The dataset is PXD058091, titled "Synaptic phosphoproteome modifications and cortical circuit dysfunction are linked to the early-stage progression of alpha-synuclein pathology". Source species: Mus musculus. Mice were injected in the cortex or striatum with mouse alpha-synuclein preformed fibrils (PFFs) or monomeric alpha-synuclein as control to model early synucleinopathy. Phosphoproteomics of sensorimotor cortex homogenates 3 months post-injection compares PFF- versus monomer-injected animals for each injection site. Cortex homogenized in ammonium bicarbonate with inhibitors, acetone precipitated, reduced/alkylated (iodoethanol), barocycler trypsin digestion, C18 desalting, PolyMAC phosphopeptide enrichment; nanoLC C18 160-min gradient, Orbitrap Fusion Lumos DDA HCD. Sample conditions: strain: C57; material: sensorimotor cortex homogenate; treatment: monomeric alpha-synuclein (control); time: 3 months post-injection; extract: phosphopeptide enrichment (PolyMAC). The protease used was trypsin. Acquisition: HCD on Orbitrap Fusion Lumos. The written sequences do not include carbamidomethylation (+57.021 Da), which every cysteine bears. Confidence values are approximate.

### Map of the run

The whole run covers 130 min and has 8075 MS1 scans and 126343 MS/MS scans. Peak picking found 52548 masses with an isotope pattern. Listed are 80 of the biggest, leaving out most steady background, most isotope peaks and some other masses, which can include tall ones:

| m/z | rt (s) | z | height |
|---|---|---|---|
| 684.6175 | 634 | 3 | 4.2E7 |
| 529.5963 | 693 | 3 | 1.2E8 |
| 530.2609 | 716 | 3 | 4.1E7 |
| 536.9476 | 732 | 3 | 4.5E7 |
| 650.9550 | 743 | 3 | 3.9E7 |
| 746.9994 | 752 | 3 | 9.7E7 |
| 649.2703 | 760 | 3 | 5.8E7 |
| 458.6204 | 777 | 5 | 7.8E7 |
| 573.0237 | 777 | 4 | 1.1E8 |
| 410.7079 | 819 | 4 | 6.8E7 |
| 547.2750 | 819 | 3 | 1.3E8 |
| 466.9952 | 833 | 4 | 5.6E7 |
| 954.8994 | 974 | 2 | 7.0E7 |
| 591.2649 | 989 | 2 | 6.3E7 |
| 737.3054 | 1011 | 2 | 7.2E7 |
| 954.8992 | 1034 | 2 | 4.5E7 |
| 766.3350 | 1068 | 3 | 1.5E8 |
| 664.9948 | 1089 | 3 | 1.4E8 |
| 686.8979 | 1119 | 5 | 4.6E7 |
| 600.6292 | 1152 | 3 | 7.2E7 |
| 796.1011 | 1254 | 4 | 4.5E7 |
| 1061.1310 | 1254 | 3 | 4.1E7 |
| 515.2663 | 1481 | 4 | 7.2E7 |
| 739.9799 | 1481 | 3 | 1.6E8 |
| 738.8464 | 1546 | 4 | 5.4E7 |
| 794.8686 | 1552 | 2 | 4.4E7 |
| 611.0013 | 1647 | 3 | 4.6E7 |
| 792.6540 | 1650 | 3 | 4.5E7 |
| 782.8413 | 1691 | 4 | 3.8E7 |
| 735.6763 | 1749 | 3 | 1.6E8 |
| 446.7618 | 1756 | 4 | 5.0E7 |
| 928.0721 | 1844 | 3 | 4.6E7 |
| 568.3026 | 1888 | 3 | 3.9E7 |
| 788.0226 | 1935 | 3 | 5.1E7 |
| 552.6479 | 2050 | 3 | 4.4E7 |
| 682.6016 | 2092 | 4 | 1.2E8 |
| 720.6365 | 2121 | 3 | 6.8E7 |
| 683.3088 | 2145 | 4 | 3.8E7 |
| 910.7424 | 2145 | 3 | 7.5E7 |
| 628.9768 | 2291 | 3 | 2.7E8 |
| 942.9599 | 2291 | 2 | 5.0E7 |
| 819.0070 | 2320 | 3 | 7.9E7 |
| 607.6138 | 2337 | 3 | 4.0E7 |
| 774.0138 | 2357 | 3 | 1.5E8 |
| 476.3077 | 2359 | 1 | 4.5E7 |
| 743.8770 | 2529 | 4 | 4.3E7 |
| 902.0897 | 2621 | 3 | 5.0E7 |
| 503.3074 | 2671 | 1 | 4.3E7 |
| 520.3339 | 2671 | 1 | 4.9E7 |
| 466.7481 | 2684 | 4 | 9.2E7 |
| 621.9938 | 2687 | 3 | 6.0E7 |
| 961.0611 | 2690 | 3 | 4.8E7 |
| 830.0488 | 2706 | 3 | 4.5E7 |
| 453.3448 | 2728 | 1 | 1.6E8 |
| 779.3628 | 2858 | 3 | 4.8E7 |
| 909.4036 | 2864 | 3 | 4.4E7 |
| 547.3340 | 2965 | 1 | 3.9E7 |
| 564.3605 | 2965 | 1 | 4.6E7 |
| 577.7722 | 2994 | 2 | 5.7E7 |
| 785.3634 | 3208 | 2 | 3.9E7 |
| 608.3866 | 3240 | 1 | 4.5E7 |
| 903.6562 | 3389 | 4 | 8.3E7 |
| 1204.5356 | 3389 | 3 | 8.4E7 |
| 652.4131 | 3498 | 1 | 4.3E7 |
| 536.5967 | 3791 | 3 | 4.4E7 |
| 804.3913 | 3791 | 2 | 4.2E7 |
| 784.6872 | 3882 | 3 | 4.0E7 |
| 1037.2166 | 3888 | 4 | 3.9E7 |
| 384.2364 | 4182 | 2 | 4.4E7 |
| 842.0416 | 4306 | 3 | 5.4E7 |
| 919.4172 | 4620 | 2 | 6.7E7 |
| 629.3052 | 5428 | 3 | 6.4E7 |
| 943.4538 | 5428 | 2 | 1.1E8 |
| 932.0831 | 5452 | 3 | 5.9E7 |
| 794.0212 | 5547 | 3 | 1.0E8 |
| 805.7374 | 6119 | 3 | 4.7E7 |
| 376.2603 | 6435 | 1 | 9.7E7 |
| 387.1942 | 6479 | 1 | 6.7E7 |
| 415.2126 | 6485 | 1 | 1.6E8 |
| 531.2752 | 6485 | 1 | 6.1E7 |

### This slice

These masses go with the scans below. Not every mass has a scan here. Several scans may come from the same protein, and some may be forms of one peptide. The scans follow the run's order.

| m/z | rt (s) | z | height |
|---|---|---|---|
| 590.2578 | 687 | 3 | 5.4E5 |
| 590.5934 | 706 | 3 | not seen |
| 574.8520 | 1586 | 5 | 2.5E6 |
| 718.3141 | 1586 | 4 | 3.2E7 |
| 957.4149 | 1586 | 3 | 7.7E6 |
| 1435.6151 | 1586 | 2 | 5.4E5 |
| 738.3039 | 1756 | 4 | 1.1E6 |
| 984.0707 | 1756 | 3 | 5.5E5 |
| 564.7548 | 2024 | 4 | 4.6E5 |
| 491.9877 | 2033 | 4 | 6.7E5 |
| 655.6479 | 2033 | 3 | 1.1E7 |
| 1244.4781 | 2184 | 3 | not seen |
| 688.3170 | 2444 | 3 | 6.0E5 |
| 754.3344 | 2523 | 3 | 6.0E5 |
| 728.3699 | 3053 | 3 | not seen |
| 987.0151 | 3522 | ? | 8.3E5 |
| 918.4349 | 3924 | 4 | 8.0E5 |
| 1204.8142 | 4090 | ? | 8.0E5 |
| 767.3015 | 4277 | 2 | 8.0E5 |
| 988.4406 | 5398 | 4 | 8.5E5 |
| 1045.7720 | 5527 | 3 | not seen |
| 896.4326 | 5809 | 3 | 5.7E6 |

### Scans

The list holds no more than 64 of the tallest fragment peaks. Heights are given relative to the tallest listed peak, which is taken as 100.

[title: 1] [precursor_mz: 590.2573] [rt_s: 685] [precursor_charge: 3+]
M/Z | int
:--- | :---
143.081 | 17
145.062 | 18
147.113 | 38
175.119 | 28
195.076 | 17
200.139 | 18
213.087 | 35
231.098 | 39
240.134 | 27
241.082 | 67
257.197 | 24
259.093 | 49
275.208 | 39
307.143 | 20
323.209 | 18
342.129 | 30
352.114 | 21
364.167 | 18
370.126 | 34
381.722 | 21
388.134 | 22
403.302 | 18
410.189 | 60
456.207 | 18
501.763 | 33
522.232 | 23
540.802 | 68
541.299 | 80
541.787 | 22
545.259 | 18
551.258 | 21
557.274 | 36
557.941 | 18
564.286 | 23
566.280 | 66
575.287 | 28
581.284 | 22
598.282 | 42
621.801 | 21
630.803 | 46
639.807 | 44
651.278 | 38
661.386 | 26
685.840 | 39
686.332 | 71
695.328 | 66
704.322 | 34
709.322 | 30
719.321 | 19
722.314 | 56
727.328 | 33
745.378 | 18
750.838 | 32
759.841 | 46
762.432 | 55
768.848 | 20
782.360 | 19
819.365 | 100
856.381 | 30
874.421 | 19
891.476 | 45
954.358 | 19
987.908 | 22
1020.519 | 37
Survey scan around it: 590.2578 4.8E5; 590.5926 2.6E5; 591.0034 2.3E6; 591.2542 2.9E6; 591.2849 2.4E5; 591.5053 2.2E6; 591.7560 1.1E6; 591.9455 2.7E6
Rank 1: SGSS(+79.97)PPKQTPAESQCK
Assignment confidence: likely, 75%
Competing matches: SGS(+79.97)SPPKQTPAESQCK (unlikely, 15%); S(+79.97)GSSPPKQTPAESQCK (unlikely, 5%)
Protein: Ankyrin repeat domain 50 (Ankrd50, F7BE84)
Ion assignments (top candidate): 147.113 (y1 +K), 307.143 (y2 +C), 522.232 (y4 +SQ), 651.278 (y5 +E), 722.314 (y6 +A), 819.365 (y7 +P), 410.189 (y7++), 685.840 (y12++), 145.062 (b2 +SG), 1020.519 (b11-H3PO4), 575.287 (b12-H3PO4++), 323.209 (internal-PPK)

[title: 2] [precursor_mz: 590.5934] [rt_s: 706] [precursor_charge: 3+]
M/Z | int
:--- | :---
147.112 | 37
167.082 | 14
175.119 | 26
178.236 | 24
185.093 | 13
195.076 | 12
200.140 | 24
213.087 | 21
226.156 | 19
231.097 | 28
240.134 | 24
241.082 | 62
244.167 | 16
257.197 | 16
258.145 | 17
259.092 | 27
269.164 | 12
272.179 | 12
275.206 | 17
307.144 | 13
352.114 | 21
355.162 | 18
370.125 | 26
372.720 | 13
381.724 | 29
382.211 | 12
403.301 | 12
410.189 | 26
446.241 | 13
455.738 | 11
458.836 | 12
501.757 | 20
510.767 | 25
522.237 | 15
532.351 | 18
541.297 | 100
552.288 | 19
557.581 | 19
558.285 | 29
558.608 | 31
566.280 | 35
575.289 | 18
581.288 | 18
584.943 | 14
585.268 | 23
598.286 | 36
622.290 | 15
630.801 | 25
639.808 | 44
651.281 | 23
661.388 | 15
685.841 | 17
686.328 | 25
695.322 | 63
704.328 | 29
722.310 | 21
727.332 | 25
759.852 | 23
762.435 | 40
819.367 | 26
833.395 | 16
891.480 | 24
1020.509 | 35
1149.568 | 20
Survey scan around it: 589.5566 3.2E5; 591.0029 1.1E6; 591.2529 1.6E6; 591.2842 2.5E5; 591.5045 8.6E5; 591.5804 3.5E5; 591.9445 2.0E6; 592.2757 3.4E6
Rank 1: SGSS(+79.97)PPKQTPAESQCK with an M+1 precursor
Assignment confidence: possible, 55%
Competing matches: S(+79.97)GSSPPKQTPAESQCK with an M+1 precursor (unlikely, 15%); SGS(+79.97)SPPKQTPAESQCK with an M+1 precursor (unlikely, 10%)
Protein: Ankyrin repeat domain 50 (Ankrd50, F7BE84), if the peptide is right
Ion assignments (top candidate): 147.112 (y1 +K), 307.144 (y2 +C), 522.237 (y4 +SQ), 651.281 (y5 +E), 722.310 (y6 +A), 819.367 (y7 +P), 410.189 (y7++), 685.841 (y12++), 1020.509 (b11-H3PO4), 510.767 (b11-H3PO4++), 1149.568 (b12-H3PO4), 575.289 (b12-H3PO4++)

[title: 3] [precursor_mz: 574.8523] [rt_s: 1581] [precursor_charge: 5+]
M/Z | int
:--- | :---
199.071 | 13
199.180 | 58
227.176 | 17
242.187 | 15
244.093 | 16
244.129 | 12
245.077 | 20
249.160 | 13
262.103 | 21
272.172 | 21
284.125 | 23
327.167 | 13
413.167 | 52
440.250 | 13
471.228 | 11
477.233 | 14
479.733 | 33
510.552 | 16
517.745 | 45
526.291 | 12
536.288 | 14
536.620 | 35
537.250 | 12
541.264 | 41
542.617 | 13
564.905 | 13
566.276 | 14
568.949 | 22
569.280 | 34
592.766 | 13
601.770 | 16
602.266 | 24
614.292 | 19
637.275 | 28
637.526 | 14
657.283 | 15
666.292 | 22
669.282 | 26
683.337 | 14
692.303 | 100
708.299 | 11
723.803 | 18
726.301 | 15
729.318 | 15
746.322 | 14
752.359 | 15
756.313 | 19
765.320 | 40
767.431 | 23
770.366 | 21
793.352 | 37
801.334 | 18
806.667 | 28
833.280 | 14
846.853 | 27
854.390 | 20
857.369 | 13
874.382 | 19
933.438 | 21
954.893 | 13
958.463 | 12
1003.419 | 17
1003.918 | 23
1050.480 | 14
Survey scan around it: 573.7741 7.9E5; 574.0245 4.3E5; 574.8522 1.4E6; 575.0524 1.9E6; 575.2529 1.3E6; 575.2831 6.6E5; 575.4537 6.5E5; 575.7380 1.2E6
Rank 1: LLKPGEEPSEYT(+79.97)DEEDTKDHSKQD
Assignment confidence: probable, 85%
Competing matches: LLKPGEEPS(+79.97)EYTDEEDTKDHSKQD (unlikely, 15%)
Protein: Membrane-associated progesterone receptor component 2 (Pgrmc2, Q80UU9)
Ion assignments (top candidate): 262.103 (y2 +QD), 477.233 (y4 +SK), 614.292 (y5 +H), 729.318 (y6 +D), 958.463 (y8 +TK), 479.733 (y8++), 537.250 (y9++ +D), 601.770 (y10++ +E), 666.292 (y11++ +E), 723.803 (y12++ +D), 227.176 (b2 +LL), 767.431 (b7), 244.093 (y2-H2O), 245.077 (y2-NH3), 592.766 (y10-H2O++), 657.283 (y11-H2O++), 765.320 (y13-H3PO4++), 846.853 (y14-H3PO4++), 954.893 (y16-H3PO4++), 1003.419 (y17-H3PO4++), 199.180 (a2), 284.125 (internal-PGE), 413.167 (internal-PGEE), 602.266 (y10++ 13C), 1003.918 (y17-H3PO4++ 13C)

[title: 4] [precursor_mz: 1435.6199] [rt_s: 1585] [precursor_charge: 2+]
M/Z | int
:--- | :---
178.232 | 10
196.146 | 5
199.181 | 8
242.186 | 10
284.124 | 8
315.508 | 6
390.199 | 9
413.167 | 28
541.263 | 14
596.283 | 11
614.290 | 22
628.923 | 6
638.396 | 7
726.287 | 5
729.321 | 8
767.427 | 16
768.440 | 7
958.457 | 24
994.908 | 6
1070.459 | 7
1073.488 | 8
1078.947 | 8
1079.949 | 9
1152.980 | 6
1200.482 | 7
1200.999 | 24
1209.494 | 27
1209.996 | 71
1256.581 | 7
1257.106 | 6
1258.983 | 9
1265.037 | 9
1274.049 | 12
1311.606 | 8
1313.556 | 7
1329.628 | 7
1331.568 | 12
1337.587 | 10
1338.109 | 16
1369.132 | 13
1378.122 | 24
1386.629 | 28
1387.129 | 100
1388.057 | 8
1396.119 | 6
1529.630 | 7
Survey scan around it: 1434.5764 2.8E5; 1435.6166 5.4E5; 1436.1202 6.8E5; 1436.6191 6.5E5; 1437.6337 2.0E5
Rank 1: LLKPGEEPS(+79.97)EYTDEEDTKDHSKQD
Assignment confidence: possible, 45%
Competing matches: LLKPGEEPSEYT(+79.97)DEEDTKDHSKQD (possible, 40%)
Protein: Membrane-associated progesterone receptor component 2 (Pgrmc2, Q80UU9)
Ion assignments (top candidate): 390.199 (y3 +KQD), 614.290 (y5 +HS), 729.321 (y6 +D), 958.457 (y8 +TK), 1073.488 (y9 +D), 1331.568 (y11 +EE), 638.396 (b6), 767.427 (b7 +E), 596.283 (y5-H2O), 1313.556 (y11-H2O), 1529.630 (y13-H2O), 1209.494 (y21-H3PO4++), 199.181 (a2), 1386.629 (p-H3PO4++), 284.124 (internal-PGE), 413.167 (internal-PGEE), 1209.996 (y21-H3PO4++ 13C)

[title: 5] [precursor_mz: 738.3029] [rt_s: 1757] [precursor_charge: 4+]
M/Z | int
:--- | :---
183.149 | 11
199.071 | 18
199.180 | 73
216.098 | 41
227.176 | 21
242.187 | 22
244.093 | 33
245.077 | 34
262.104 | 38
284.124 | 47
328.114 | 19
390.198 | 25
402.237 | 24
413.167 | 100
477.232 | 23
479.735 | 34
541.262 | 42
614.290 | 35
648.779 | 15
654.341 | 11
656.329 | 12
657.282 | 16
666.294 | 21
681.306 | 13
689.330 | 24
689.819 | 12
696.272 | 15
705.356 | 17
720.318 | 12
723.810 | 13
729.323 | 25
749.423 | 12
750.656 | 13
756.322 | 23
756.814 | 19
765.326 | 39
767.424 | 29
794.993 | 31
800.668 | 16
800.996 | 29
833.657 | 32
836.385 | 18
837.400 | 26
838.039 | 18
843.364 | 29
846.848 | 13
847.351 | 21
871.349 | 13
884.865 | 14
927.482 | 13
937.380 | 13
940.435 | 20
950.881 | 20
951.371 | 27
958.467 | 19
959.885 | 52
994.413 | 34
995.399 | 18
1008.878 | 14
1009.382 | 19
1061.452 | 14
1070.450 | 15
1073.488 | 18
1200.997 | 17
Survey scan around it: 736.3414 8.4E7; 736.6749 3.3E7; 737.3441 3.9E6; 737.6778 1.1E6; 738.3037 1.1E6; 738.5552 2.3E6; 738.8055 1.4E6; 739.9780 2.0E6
Relative to scan 3, the neutral mass is about 79.96 Da heavier. The peaks in common include scan 3's y2, y4, y5, y6, y8, y8++, y11++ and y12++.
Rank 1: LLKPGEEPS(+79.97)EYT(+79.97)DEEDTKDHSKQD
Assignment confidence: probable, 85%
Competing matches: LLKPGEEPSEY(+79.97)T(+79.97)DEEDTKDHSKQD (unlikely, 5%); LLKPGEEPS(+79.97)EY(+79.97)TDEEDTKDHSKQD (unlikely, 5%)
Protein: Membrane-associated progesterone receptor component 2 (Pgrmc2, Q80UU9)
Ion assignments (top candidate): 262.104 (y2 +QD), 390.198 (y3 +K), 477.232 (y4 +S), 614.290 (y5 +H), 729.323 (y6 +D), 958.467 (y8 +TK), 479.735 (y8++), 1073.488 (y9 +D), 666.294 (y11++ +EE), 723.810 (y12++ +D), 227.176 (b2 +LL), 767.424 (b7), 244.093 (y2-H2O), 245.077 (y2-NH3), 657.282 (y11-H2O++), 765.326 (y13-H3PO4++), 846.848 (y14-H3PO4++), 951.371 (y15-H2O++), 749.423 (b7-H2O), 199.180 (a2), 284.124 (internal-PGE), 413.167 (internal-PGEE), 847.351 (y14-H3PO4++ 13C)

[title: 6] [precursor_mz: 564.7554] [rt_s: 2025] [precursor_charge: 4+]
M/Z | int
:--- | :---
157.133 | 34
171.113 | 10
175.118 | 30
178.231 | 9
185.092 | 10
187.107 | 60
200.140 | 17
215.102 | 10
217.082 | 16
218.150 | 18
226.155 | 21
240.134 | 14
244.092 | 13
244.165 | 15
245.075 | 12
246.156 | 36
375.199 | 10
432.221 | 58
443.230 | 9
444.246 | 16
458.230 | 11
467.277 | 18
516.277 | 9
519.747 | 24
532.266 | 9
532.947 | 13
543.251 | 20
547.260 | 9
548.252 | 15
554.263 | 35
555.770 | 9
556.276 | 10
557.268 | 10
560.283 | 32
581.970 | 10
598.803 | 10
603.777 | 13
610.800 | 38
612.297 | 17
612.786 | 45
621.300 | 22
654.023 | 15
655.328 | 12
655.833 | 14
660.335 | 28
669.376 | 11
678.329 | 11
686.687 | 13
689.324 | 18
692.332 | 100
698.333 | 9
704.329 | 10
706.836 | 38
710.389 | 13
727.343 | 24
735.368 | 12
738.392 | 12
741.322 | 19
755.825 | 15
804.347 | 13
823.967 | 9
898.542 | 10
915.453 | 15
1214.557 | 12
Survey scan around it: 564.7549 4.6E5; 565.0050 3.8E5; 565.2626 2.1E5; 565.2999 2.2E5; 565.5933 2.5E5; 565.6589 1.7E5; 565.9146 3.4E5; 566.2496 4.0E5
Rank 1: QKGSYLTHEAS(+79.97)GLDEQGEAR
Assignment confidence: likely, 65%
Competing matches: QKGSYLT(+79.97)HEASGLDEQGEAR (unlikely, 30%)
Protein: Cell adhesion molecule 4 (Cadm4, Q8R464)
Ion assignments (top candidate): 175.118 (y1 +R), 246.156 (y2 +A), 375.199 (y3 +E), 432.221 (y4 +G), 560.283 (y5 +Q), 689.324 (y6 +E), 804.347 (y7 +D), 915.453 (b8), 458.230 (b8++), 543.251 (y5-NH3), 741.322 (y14-H3PO4++), 240.134 (b2-NH3), 547.260 (b5-NH3), 660.335 (b6-NH3), 621.300 (b12-H3PO4++), 735.368 (b14-H3PO4++)

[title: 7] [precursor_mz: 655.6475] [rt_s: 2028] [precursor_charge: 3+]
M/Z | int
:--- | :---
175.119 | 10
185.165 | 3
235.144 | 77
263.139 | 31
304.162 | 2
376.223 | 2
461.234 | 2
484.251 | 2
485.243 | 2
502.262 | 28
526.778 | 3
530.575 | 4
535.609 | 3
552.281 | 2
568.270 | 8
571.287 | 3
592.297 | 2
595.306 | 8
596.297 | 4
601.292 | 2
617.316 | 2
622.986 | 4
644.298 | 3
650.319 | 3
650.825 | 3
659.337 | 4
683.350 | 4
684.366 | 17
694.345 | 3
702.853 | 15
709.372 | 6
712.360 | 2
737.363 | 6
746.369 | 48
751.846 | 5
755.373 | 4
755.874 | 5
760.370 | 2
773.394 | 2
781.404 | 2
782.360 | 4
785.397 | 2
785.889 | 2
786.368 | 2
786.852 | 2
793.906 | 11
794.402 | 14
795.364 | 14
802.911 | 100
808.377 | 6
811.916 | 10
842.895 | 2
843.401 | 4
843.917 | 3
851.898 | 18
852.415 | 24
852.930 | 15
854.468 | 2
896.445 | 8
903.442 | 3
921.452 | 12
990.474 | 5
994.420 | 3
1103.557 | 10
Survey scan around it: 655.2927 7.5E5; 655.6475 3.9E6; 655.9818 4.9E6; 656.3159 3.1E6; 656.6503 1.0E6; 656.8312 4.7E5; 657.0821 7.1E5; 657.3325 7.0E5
Rank 1: YVLSSQHRPDIS(+79.97)PTER
Assignment confidence: confident, 99%
Protein: Afadin (Afdn, Q9QZQ1)
Ion assignments: 175.119 (y1 +R), 304.162 (y2 +E), 502.262 (y4 +PT), 994.420 (y8), 644.298 (y10++ +HR), 751.846 (y12++ +SQ), 795.364 (y13++ +S), 530.575 (y13+++), 851.898 (y14++ +L), 568.270 (y14+++), 601.292 (y15+++ +V), 263.139 (b2 +YV), 376.223 (b3 +L), 592.297 (b10++), 484.251 (y4-H2O), 571.287 (y5-H3PO4), 684.366 (y6-H3PO4), 896.445 (y8-H3PO4), 526.778 (y9-H3PO4++), 595.306 (y10-H3PO4++), 659.337 (y11-H3PO4++), 702.853 (y12-H3PO4++), 746.369 (y13-H3PO4++), 786.852 (y13-NH3++), 802.911 (y14-H3PO4++), 842.895 (y14-H2O++), 683.350 (b12-H3PO4++), 235.144 (a2), 622.986 (p-H3PO4+++), 843.401 (y14-H2O++ 13C)

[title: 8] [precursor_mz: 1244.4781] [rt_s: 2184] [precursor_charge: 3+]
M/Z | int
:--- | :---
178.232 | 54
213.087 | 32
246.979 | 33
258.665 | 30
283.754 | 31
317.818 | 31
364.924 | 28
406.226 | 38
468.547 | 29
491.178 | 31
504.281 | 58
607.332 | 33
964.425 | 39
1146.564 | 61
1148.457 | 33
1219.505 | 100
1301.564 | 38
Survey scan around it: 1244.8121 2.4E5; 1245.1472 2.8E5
Rank 1: TVSTQHSTESQDNDQPDYDS(+79.97)VAS(+79.97)DEDTDVETR
Assignment confidence: unlikely, 20%
Competing matches: TVSTQHSTESQDNDQPDY(+79.97)DSVAS(+79.97)DEDTDVETR (unlikely, 15%); TVS(+79.97)TQHSTESQDNDQPDYDSVAS(+79.97)DEDTDVETR (unlikely, 5%)
Protein: ARF GTPase-activating protein GIT2 (Git2, Q9JLQ2), if the peptide is right
Ion assignments (top candidate): 504.281 (y4), 964.425 (y8), 1301.564 (b12), 1148.457 (y10-H3PO4), 1219.505 (y11-H3PO4), 491.178 (internal-PDYD)

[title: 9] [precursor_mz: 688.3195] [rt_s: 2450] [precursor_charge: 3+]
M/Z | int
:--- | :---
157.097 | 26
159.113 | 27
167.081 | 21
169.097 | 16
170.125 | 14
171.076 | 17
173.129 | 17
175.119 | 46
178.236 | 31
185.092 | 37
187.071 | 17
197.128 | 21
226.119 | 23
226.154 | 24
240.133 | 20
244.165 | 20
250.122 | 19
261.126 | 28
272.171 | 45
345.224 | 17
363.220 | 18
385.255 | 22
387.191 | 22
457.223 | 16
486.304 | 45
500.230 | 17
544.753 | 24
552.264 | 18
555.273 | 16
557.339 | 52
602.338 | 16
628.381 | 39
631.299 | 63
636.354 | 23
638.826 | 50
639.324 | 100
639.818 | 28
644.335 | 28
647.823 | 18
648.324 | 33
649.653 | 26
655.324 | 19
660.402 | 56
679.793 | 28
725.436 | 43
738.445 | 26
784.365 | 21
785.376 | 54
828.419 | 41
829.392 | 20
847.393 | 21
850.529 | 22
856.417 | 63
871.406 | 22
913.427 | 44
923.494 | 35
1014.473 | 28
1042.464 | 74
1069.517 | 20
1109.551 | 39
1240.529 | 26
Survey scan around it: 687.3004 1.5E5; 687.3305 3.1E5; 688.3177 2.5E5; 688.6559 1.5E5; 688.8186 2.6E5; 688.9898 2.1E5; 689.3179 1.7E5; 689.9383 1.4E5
Rank 1: RGLCSGPGAGEES(+79.97)PAATLPR
Assignment confidence: confident, 99%
Protein: Membrane-associated progesterone receptor component 2 (Pgrmc2, Q80UU9)
Ion assignments: 175.119 (y1 +R), 272.171 (y2 +P), 385.255 (y3 +L), 486.304 (y4 +T), 557.339 (y5 +A), 628.381 (y6 +A), 725.436 (y7 +P), 363.220 (y7++), 631.299 (b6), 785.376 (b8 +PG), 856.417 (b9 +A), 913.427 (b10 +G), 457.223 (b10++), 1042.464 (b11 +E), 923.494 (y9-H3PO4), 1109.551 (y11-H3PO4), 555.273 (y11-H3PO4++), 1240.529 (b13-H3PO4), 847.393 (b18-H3PO4++), 828.419 (a9), 1014.473 (a11), 169.097 (internal-PA), 187.071 (internal-GE), 226.119 (internal-PGA), 240.133 (internal-PAA)

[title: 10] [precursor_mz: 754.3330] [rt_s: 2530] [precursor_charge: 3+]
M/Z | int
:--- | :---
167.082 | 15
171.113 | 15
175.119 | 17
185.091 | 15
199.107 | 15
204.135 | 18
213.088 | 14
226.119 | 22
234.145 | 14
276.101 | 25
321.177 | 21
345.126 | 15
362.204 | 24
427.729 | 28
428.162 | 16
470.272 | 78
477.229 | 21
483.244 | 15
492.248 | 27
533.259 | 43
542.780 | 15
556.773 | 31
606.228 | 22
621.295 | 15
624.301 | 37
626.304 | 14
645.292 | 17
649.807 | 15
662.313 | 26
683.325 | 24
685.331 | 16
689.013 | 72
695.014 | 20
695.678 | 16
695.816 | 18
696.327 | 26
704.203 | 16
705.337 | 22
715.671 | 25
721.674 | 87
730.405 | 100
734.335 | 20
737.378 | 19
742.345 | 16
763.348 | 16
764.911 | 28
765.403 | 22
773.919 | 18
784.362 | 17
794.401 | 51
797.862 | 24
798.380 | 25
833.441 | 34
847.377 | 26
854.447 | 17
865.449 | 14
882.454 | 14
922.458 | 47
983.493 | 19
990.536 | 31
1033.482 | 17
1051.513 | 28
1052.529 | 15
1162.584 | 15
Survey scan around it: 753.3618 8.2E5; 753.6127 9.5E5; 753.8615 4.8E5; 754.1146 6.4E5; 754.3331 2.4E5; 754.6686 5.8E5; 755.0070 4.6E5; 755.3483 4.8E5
Rank 1: S(+79.97)GGDTHS(+79.97)PPRGLGPSIDTPPR
Assignment confidence: likely, 70%
Competing matches: SGGDT(+79.97)HS(+79.97)PPRGLGPSIDTPPR (unlikely, 15%); S(+79.97)GGDT(+79.97)HSPPRGLGPSIDTPPR (unlikely, 5%)
Protein: SLIT-ROBO Rho GTPase-activating protein 3 (Srgap3, Q812A2)
Ion assignments (top candidate): 175.119 (y1 +R), 470.272 (y4 +TPP), 882.454 (y8), 730.405 (y14++), 865.449 (y8-NH3), 922.458 (y9-NH3), 764.911 (y15-H3PO4++), 833.441 (y16-H3PO4++), 704.203 (b7-H3PO4), 847.377 (b17-H3PO4++), 721.674 (p-H3PO4+++)

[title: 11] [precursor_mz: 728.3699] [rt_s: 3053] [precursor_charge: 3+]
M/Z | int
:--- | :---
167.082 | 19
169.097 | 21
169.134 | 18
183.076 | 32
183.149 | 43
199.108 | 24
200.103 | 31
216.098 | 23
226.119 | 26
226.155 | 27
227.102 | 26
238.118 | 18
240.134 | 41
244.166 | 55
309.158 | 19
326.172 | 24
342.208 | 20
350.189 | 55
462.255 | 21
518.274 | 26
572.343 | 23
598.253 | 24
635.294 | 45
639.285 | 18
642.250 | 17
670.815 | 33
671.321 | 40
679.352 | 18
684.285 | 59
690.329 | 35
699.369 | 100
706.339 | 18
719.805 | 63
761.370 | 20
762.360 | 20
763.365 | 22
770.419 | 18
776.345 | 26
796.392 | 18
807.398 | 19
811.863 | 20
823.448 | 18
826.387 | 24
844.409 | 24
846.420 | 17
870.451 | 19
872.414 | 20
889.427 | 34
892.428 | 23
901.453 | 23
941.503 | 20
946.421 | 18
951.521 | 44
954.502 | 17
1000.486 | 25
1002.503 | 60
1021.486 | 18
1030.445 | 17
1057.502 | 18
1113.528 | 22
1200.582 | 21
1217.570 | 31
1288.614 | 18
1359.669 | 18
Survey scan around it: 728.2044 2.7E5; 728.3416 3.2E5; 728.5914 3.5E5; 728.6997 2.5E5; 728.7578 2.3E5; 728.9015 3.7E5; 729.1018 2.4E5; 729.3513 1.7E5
Rank 1: not identified

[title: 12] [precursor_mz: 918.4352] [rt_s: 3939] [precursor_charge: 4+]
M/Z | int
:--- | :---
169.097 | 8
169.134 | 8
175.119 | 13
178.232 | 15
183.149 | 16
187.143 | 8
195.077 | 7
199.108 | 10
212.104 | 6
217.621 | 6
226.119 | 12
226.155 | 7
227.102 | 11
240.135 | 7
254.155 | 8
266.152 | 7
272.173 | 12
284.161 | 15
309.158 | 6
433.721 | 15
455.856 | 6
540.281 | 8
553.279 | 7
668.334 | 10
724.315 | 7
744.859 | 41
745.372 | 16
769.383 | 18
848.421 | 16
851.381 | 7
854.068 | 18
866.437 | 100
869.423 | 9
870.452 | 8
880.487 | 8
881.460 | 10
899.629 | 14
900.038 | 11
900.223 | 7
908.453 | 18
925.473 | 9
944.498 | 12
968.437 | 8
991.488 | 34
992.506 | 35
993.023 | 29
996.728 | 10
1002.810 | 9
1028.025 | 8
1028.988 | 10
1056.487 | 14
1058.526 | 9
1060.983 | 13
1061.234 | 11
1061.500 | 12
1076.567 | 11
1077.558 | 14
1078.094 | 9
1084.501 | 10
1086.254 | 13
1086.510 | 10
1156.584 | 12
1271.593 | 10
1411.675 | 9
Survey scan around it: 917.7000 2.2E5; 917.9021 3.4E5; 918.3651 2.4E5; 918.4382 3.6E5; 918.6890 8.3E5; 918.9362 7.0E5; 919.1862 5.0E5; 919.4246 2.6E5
Rank 1: ITSVSTGNLCTEEQS(+79.97)PPPRPEAYPIPTQTYTR
Assignment confidence: unlikely, 30%
Competing matches: ITS(+79.97)VSTGNLCTEEQSPPPRPEAYPIPTQTYTR (unlikely, 10%); IT(+79.97)SVSTGNLCTEEQSPPPRPEAYPIPTQTYTR (unlikely, 10%); ITSVS(+79.97)TGNLCTEEQSPPPRPEAYPIPTQTYTR (unlikely, 5%)
Protein: Afadin (Afdn, Q9QZQ1), if the peptide is right
Ion assignments (top candidate): 175.119 (y1 +R), 540.281 (y4 +TYT), 668.334 (y5 +Q), 769.383 (y6 +T), 866.437 (y7 +P), 433.721 (y7++), 1076.567 (y9 +PI), 992.506 (y17++), 848.421 (y7-H2O), 284.161 (b3-H2O), 187.143 (a2)

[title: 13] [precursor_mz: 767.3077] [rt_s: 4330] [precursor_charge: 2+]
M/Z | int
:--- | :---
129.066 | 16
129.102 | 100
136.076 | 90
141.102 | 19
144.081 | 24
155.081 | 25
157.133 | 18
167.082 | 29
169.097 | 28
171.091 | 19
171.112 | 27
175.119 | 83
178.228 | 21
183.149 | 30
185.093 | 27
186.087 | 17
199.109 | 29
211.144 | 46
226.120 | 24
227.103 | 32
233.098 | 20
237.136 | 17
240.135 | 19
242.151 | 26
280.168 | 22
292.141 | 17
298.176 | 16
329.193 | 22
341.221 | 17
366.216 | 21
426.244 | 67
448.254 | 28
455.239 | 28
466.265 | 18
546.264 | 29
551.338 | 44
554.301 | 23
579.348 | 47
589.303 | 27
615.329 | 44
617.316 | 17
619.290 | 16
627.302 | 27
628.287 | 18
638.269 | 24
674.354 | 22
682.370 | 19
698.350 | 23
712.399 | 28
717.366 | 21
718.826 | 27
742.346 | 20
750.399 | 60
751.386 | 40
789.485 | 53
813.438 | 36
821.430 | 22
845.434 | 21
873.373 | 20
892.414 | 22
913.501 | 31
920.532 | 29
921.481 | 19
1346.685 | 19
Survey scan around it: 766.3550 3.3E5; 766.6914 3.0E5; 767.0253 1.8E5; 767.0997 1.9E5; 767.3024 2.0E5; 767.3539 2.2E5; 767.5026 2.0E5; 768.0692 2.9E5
Rank 1: no confident match

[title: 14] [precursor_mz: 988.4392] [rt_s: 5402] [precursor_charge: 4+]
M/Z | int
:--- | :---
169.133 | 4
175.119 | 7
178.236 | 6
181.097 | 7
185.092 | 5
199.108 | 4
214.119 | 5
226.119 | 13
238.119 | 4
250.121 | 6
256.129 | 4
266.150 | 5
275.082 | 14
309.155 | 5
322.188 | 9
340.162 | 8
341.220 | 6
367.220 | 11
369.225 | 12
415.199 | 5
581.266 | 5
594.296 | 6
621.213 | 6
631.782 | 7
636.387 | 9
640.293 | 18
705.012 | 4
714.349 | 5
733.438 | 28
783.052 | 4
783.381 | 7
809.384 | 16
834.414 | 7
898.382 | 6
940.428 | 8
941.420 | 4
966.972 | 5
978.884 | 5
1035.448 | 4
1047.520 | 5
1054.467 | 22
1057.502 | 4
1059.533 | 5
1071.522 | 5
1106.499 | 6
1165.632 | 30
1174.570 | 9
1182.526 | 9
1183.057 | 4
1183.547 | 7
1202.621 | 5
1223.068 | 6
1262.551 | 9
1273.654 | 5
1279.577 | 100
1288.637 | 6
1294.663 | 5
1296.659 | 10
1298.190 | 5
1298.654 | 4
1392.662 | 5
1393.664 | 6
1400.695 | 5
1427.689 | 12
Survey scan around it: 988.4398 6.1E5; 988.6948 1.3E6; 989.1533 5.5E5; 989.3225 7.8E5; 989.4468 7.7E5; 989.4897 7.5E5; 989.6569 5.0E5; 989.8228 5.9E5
Rank 1: NCPS(+79.97)PMQTGAATDDSKTNLIVNYLPQNMTQEEFR
Assignment confidence: possible, 55%
Competing matches: NCPSPMQTGAATDDS(+79.97)KTNLIVNYLPQNMTQEEFR (unlikely, 10%); NCPSPMQT(+79.97)GAATDDSKTNLIVNYLPQNMTQEEFR (unlikely, 10%); NCPSPMQTGAAT(+79.97)DDSKTNLIVNYLPQNMTQEEFR (unlikely, 5%)
Protein: ELAV-like protein 4 (Elavl4, Q61701)
Ion assignments (top candidate): 175.119 (y1 +R), 322.188 (y2 +F), 226.119 (y3++ +E), 809.384 (y6 +TQE), 940.428 (y7 +M), 1054.467 (y8 +N), 1182.526 (y9 +Q), 1279.577 (y10 +P), 640.293 (y10++), 1392.662 (y11 +L), 275.082 (b2 +NC), 978.884 (b18++), 1262.551 (y10-NH3), 631.782 (y10-NH3++), 214.119 (internal-VN), 340.162 (internal-PQN), 341.220 (internal-NLI), 621.213 (internal-PS(+79.97)PMQ), 1393.664 (y11 13C)

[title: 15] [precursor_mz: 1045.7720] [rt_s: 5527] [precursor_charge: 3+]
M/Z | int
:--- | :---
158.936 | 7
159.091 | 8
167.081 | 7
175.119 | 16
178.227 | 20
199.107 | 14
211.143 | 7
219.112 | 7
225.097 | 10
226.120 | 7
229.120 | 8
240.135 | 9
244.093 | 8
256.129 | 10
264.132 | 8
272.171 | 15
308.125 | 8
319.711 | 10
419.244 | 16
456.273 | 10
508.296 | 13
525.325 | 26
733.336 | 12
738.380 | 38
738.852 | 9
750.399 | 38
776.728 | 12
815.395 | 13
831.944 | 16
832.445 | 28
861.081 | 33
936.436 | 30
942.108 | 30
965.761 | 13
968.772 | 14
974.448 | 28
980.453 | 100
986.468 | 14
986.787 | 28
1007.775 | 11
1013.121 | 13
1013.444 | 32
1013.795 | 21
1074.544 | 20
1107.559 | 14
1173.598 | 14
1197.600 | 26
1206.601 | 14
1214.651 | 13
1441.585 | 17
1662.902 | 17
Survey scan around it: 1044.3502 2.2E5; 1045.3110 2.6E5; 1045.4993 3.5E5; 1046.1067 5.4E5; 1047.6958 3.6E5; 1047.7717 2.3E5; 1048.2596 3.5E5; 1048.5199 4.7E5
Rank 1: DQDS(+79.97)S(+79.97)DDERALEDWVSSETTALPRPR
Assignment confidence: probable, 90%
Protein: DDB1- and CUL4-associated factor 8 (Dcaf8, Q8N7N5)
Ion assignments: 175.119 (y1 +R), 272.171 (y2 +P), 525.325 (y4 +PR), 319.711 (y5++ +L), 456.273 (y8++ +TTA), 1214.651 (y11 +SSE), 750.399 (y13++ +WV), 244.093 (b2 +DQ), 508.296 (y4-NH3), 1197.600 (y11-NH3), 1013.121 (p-H3PO4+++), 159.091 (imm W)

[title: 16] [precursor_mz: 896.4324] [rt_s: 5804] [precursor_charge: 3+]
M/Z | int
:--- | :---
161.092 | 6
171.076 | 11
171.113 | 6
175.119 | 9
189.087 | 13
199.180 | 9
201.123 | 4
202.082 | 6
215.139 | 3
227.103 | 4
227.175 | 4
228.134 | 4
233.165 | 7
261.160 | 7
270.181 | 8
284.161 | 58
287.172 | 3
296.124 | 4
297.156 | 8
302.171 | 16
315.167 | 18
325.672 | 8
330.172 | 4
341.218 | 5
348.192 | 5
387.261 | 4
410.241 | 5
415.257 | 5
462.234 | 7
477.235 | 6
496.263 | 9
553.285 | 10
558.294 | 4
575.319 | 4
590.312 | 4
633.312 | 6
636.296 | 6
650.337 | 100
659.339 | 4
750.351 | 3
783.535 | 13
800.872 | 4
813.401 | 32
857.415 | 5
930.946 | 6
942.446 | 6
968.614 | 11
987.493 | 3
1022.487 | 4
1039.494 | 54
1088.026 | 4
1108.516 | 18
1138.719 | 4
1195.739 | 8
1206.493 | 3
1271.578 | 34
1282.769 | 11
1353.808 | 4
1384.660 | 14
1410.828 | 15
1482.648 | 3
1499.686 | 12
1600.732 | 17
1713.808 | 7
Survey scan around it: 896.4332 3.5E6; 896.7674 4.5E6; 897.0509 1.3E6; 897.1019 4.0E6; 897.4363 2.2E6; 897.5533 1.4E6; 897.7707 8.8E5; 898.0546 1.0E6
Rank 1: STLINSLFLTDLYS(+79.97)PEYPGPSHR
Assignment confidence: confident, 99%
Protein: Septin-7 (Septin7, O55131)
Ion assignments: 175.119 (y1 +R), 496.263 (y4 +PSH), 553.285 (y5 +G), 650.337 (y6 +P), 325.672 (y6++), 813.401 (y7 +Y), 942.446 (y8 +E), 1039.494 (y9 +P), 1206.493 (y10 +S(+79.97)), 1482.648 (y12 +LY), 189.087 (b2 +ST), 302.171 (b3 +L), 415.257 (b4 +I), 633.312 (y6-NH3), 1108.516 (y10-H3PO4), 1271.578 (y11-H3PO4), 636.296 (y11-H3PO4++), 1384.660 (y12-H3PO4), 1499.686 (y13-H3PO4), 750.351 (y13-H3PO4++), 1600.732 (y14-H3PO4), 800.872 (y14-H3PO4++), 1713.808 (y15-H3PO4), 857.415 (y15-H3PO4++), 930.946 (y16-H3PO4++), 987.493 (y17-H3PO4++), 1088.026 (y19-H3PO4++), 171.076 (b2-H2O), 284.161 (b3-H2O), 161.092 (a2), 387.261 (a4), 199.180 (internal-LI-CO), 201.123 (internal-SL), 202.082 (internal-NS), 215.139 (internal-TL), 227.103 (internal-PE), 227.175 (internal-LI), 228.134 (internal-IN), 233.165 (internal-LF-CO), 261.160 (internal-LF), 297.156 (internal-INS-H2O), 315.167 (internal-INS), 341.218 (internal-LIN), 348.192 (internal-SLF), 462.234 (internal-NSLF), 477.235 (internal-FLTD)
Likely also present: VAVLGASGGIGQPLSLLLK (2+, m/z 897.05): 171.113 (b2), 270.181 (b3), 783.535 (y7), 968.614 (y9), 1138.719 (y11), 1195.739 (y12), 1282.769 (y13), 1353.808 (y14), 1410.828 (y15)

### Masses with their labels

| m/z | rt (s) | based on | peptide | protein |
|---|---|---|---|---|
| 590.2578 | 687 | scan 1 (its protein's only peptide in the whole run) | SGSS(+79.97)PPKQTPAESQCK (site uncertain) | Ankrd50 (rests on one peptide) |
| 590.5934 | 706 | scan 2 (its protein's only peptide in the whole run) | SGSS(+79.97)PPKQTPAESQCK with an M+1 precursor (uncertain) | Ankrd50, if the peptide is right (rests on one peptide) |
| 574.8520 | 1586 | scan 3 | LLKPGEEPSEYT(+79.97)DEEDTKDHSKQD (site uncertain) | Pgrmc2 |
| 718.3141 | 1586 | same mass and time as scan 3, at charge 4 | LLKPGEEPSEYT(+79.97)DEEDTKDHSKQD (site uncertain) | Pgrmc2 |
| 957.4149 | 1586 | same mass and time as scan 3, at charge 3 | LLKPGEEPSEYT(+79.97)DEEDTKDHSKQD (site uncertain) | Pgrmc2 |
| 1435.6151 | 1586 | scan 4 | LLKPGEEPS(+79.97)EYTDEEDTKDHSKQD (site uncertain) | Pgrmc2 |
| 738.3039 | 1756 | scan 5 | LLKPGEEPS(+79.97)EYT(+79.97)DEEDTKDHSKQD (site uncertain) | Pgrmc2 |
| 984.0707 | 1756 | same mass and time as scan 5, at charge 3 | LLKPGEEPS(+79.97)EYT(+79.97)DEEDTKDHSKQD (site uncertain) | Pgrmc2 |
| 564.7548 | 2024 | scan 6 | QKGSYLTHEAS(+79.97)GLDEQGEAR (site uncertain) | Cadm4 |
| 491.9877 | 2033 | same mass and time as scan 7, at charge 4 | YVLSSQHRPDIS(+79.97)PTER | Afdn |
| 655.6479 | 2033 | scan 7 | YVLSSQHRPDIS(+79.97)PTER | Afdn |
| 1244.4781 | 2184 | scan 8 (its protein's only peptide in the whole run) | TVSTQHSTESQDNDQPDYDS(+79.97)VAS(+79.97)DEDTDVETR (only a guess) | Git2, if the peptide is right (rests on one peptide) |
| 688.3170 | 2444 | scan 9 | RGLCSGPGAGEES(+79.97)PAATLPR | Pgrmc2 |
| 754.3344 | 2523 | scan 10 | S(+79.97)GGDTHS(+79.97)PPRGLGPSIDTPPR (site uncertain) | Srgap3 |
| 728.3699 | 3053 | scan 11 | not assigned | - |
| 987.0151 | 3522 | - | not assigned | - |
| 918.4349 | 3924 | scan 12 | ITSVSTGNLCTEEQS(+79.97)PPPRPEAYPIPTQTYTR (only a guess) | Afdn, if the peptide is right |
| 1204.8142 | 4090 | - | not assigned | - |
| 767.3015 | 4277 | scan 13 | not assigned | - |
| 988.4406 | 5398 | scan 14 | NCPS(+79.97)PMQTGAATDDSKTNLIVNYLPQNMTQEEFR (site uncertain) | Elavl4 |
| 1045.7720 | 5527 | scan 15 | DQDS(+79.97)S(+79.97)DDERALEDWVSSETTALPRPR | Dcaf8 |
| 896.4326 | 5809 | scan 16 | STLINSLFLTDLYS(+79.97)PEYPGPSHR | Septin7 |

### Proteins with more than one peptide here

- Scans 3, 4, 5 and 9: 2 peptides of Membrane-associated progesterone receptor component 2 (Pgrmc2, Q80UU9). These scans cover residues 72-91 and 194-217 of its 217 residues.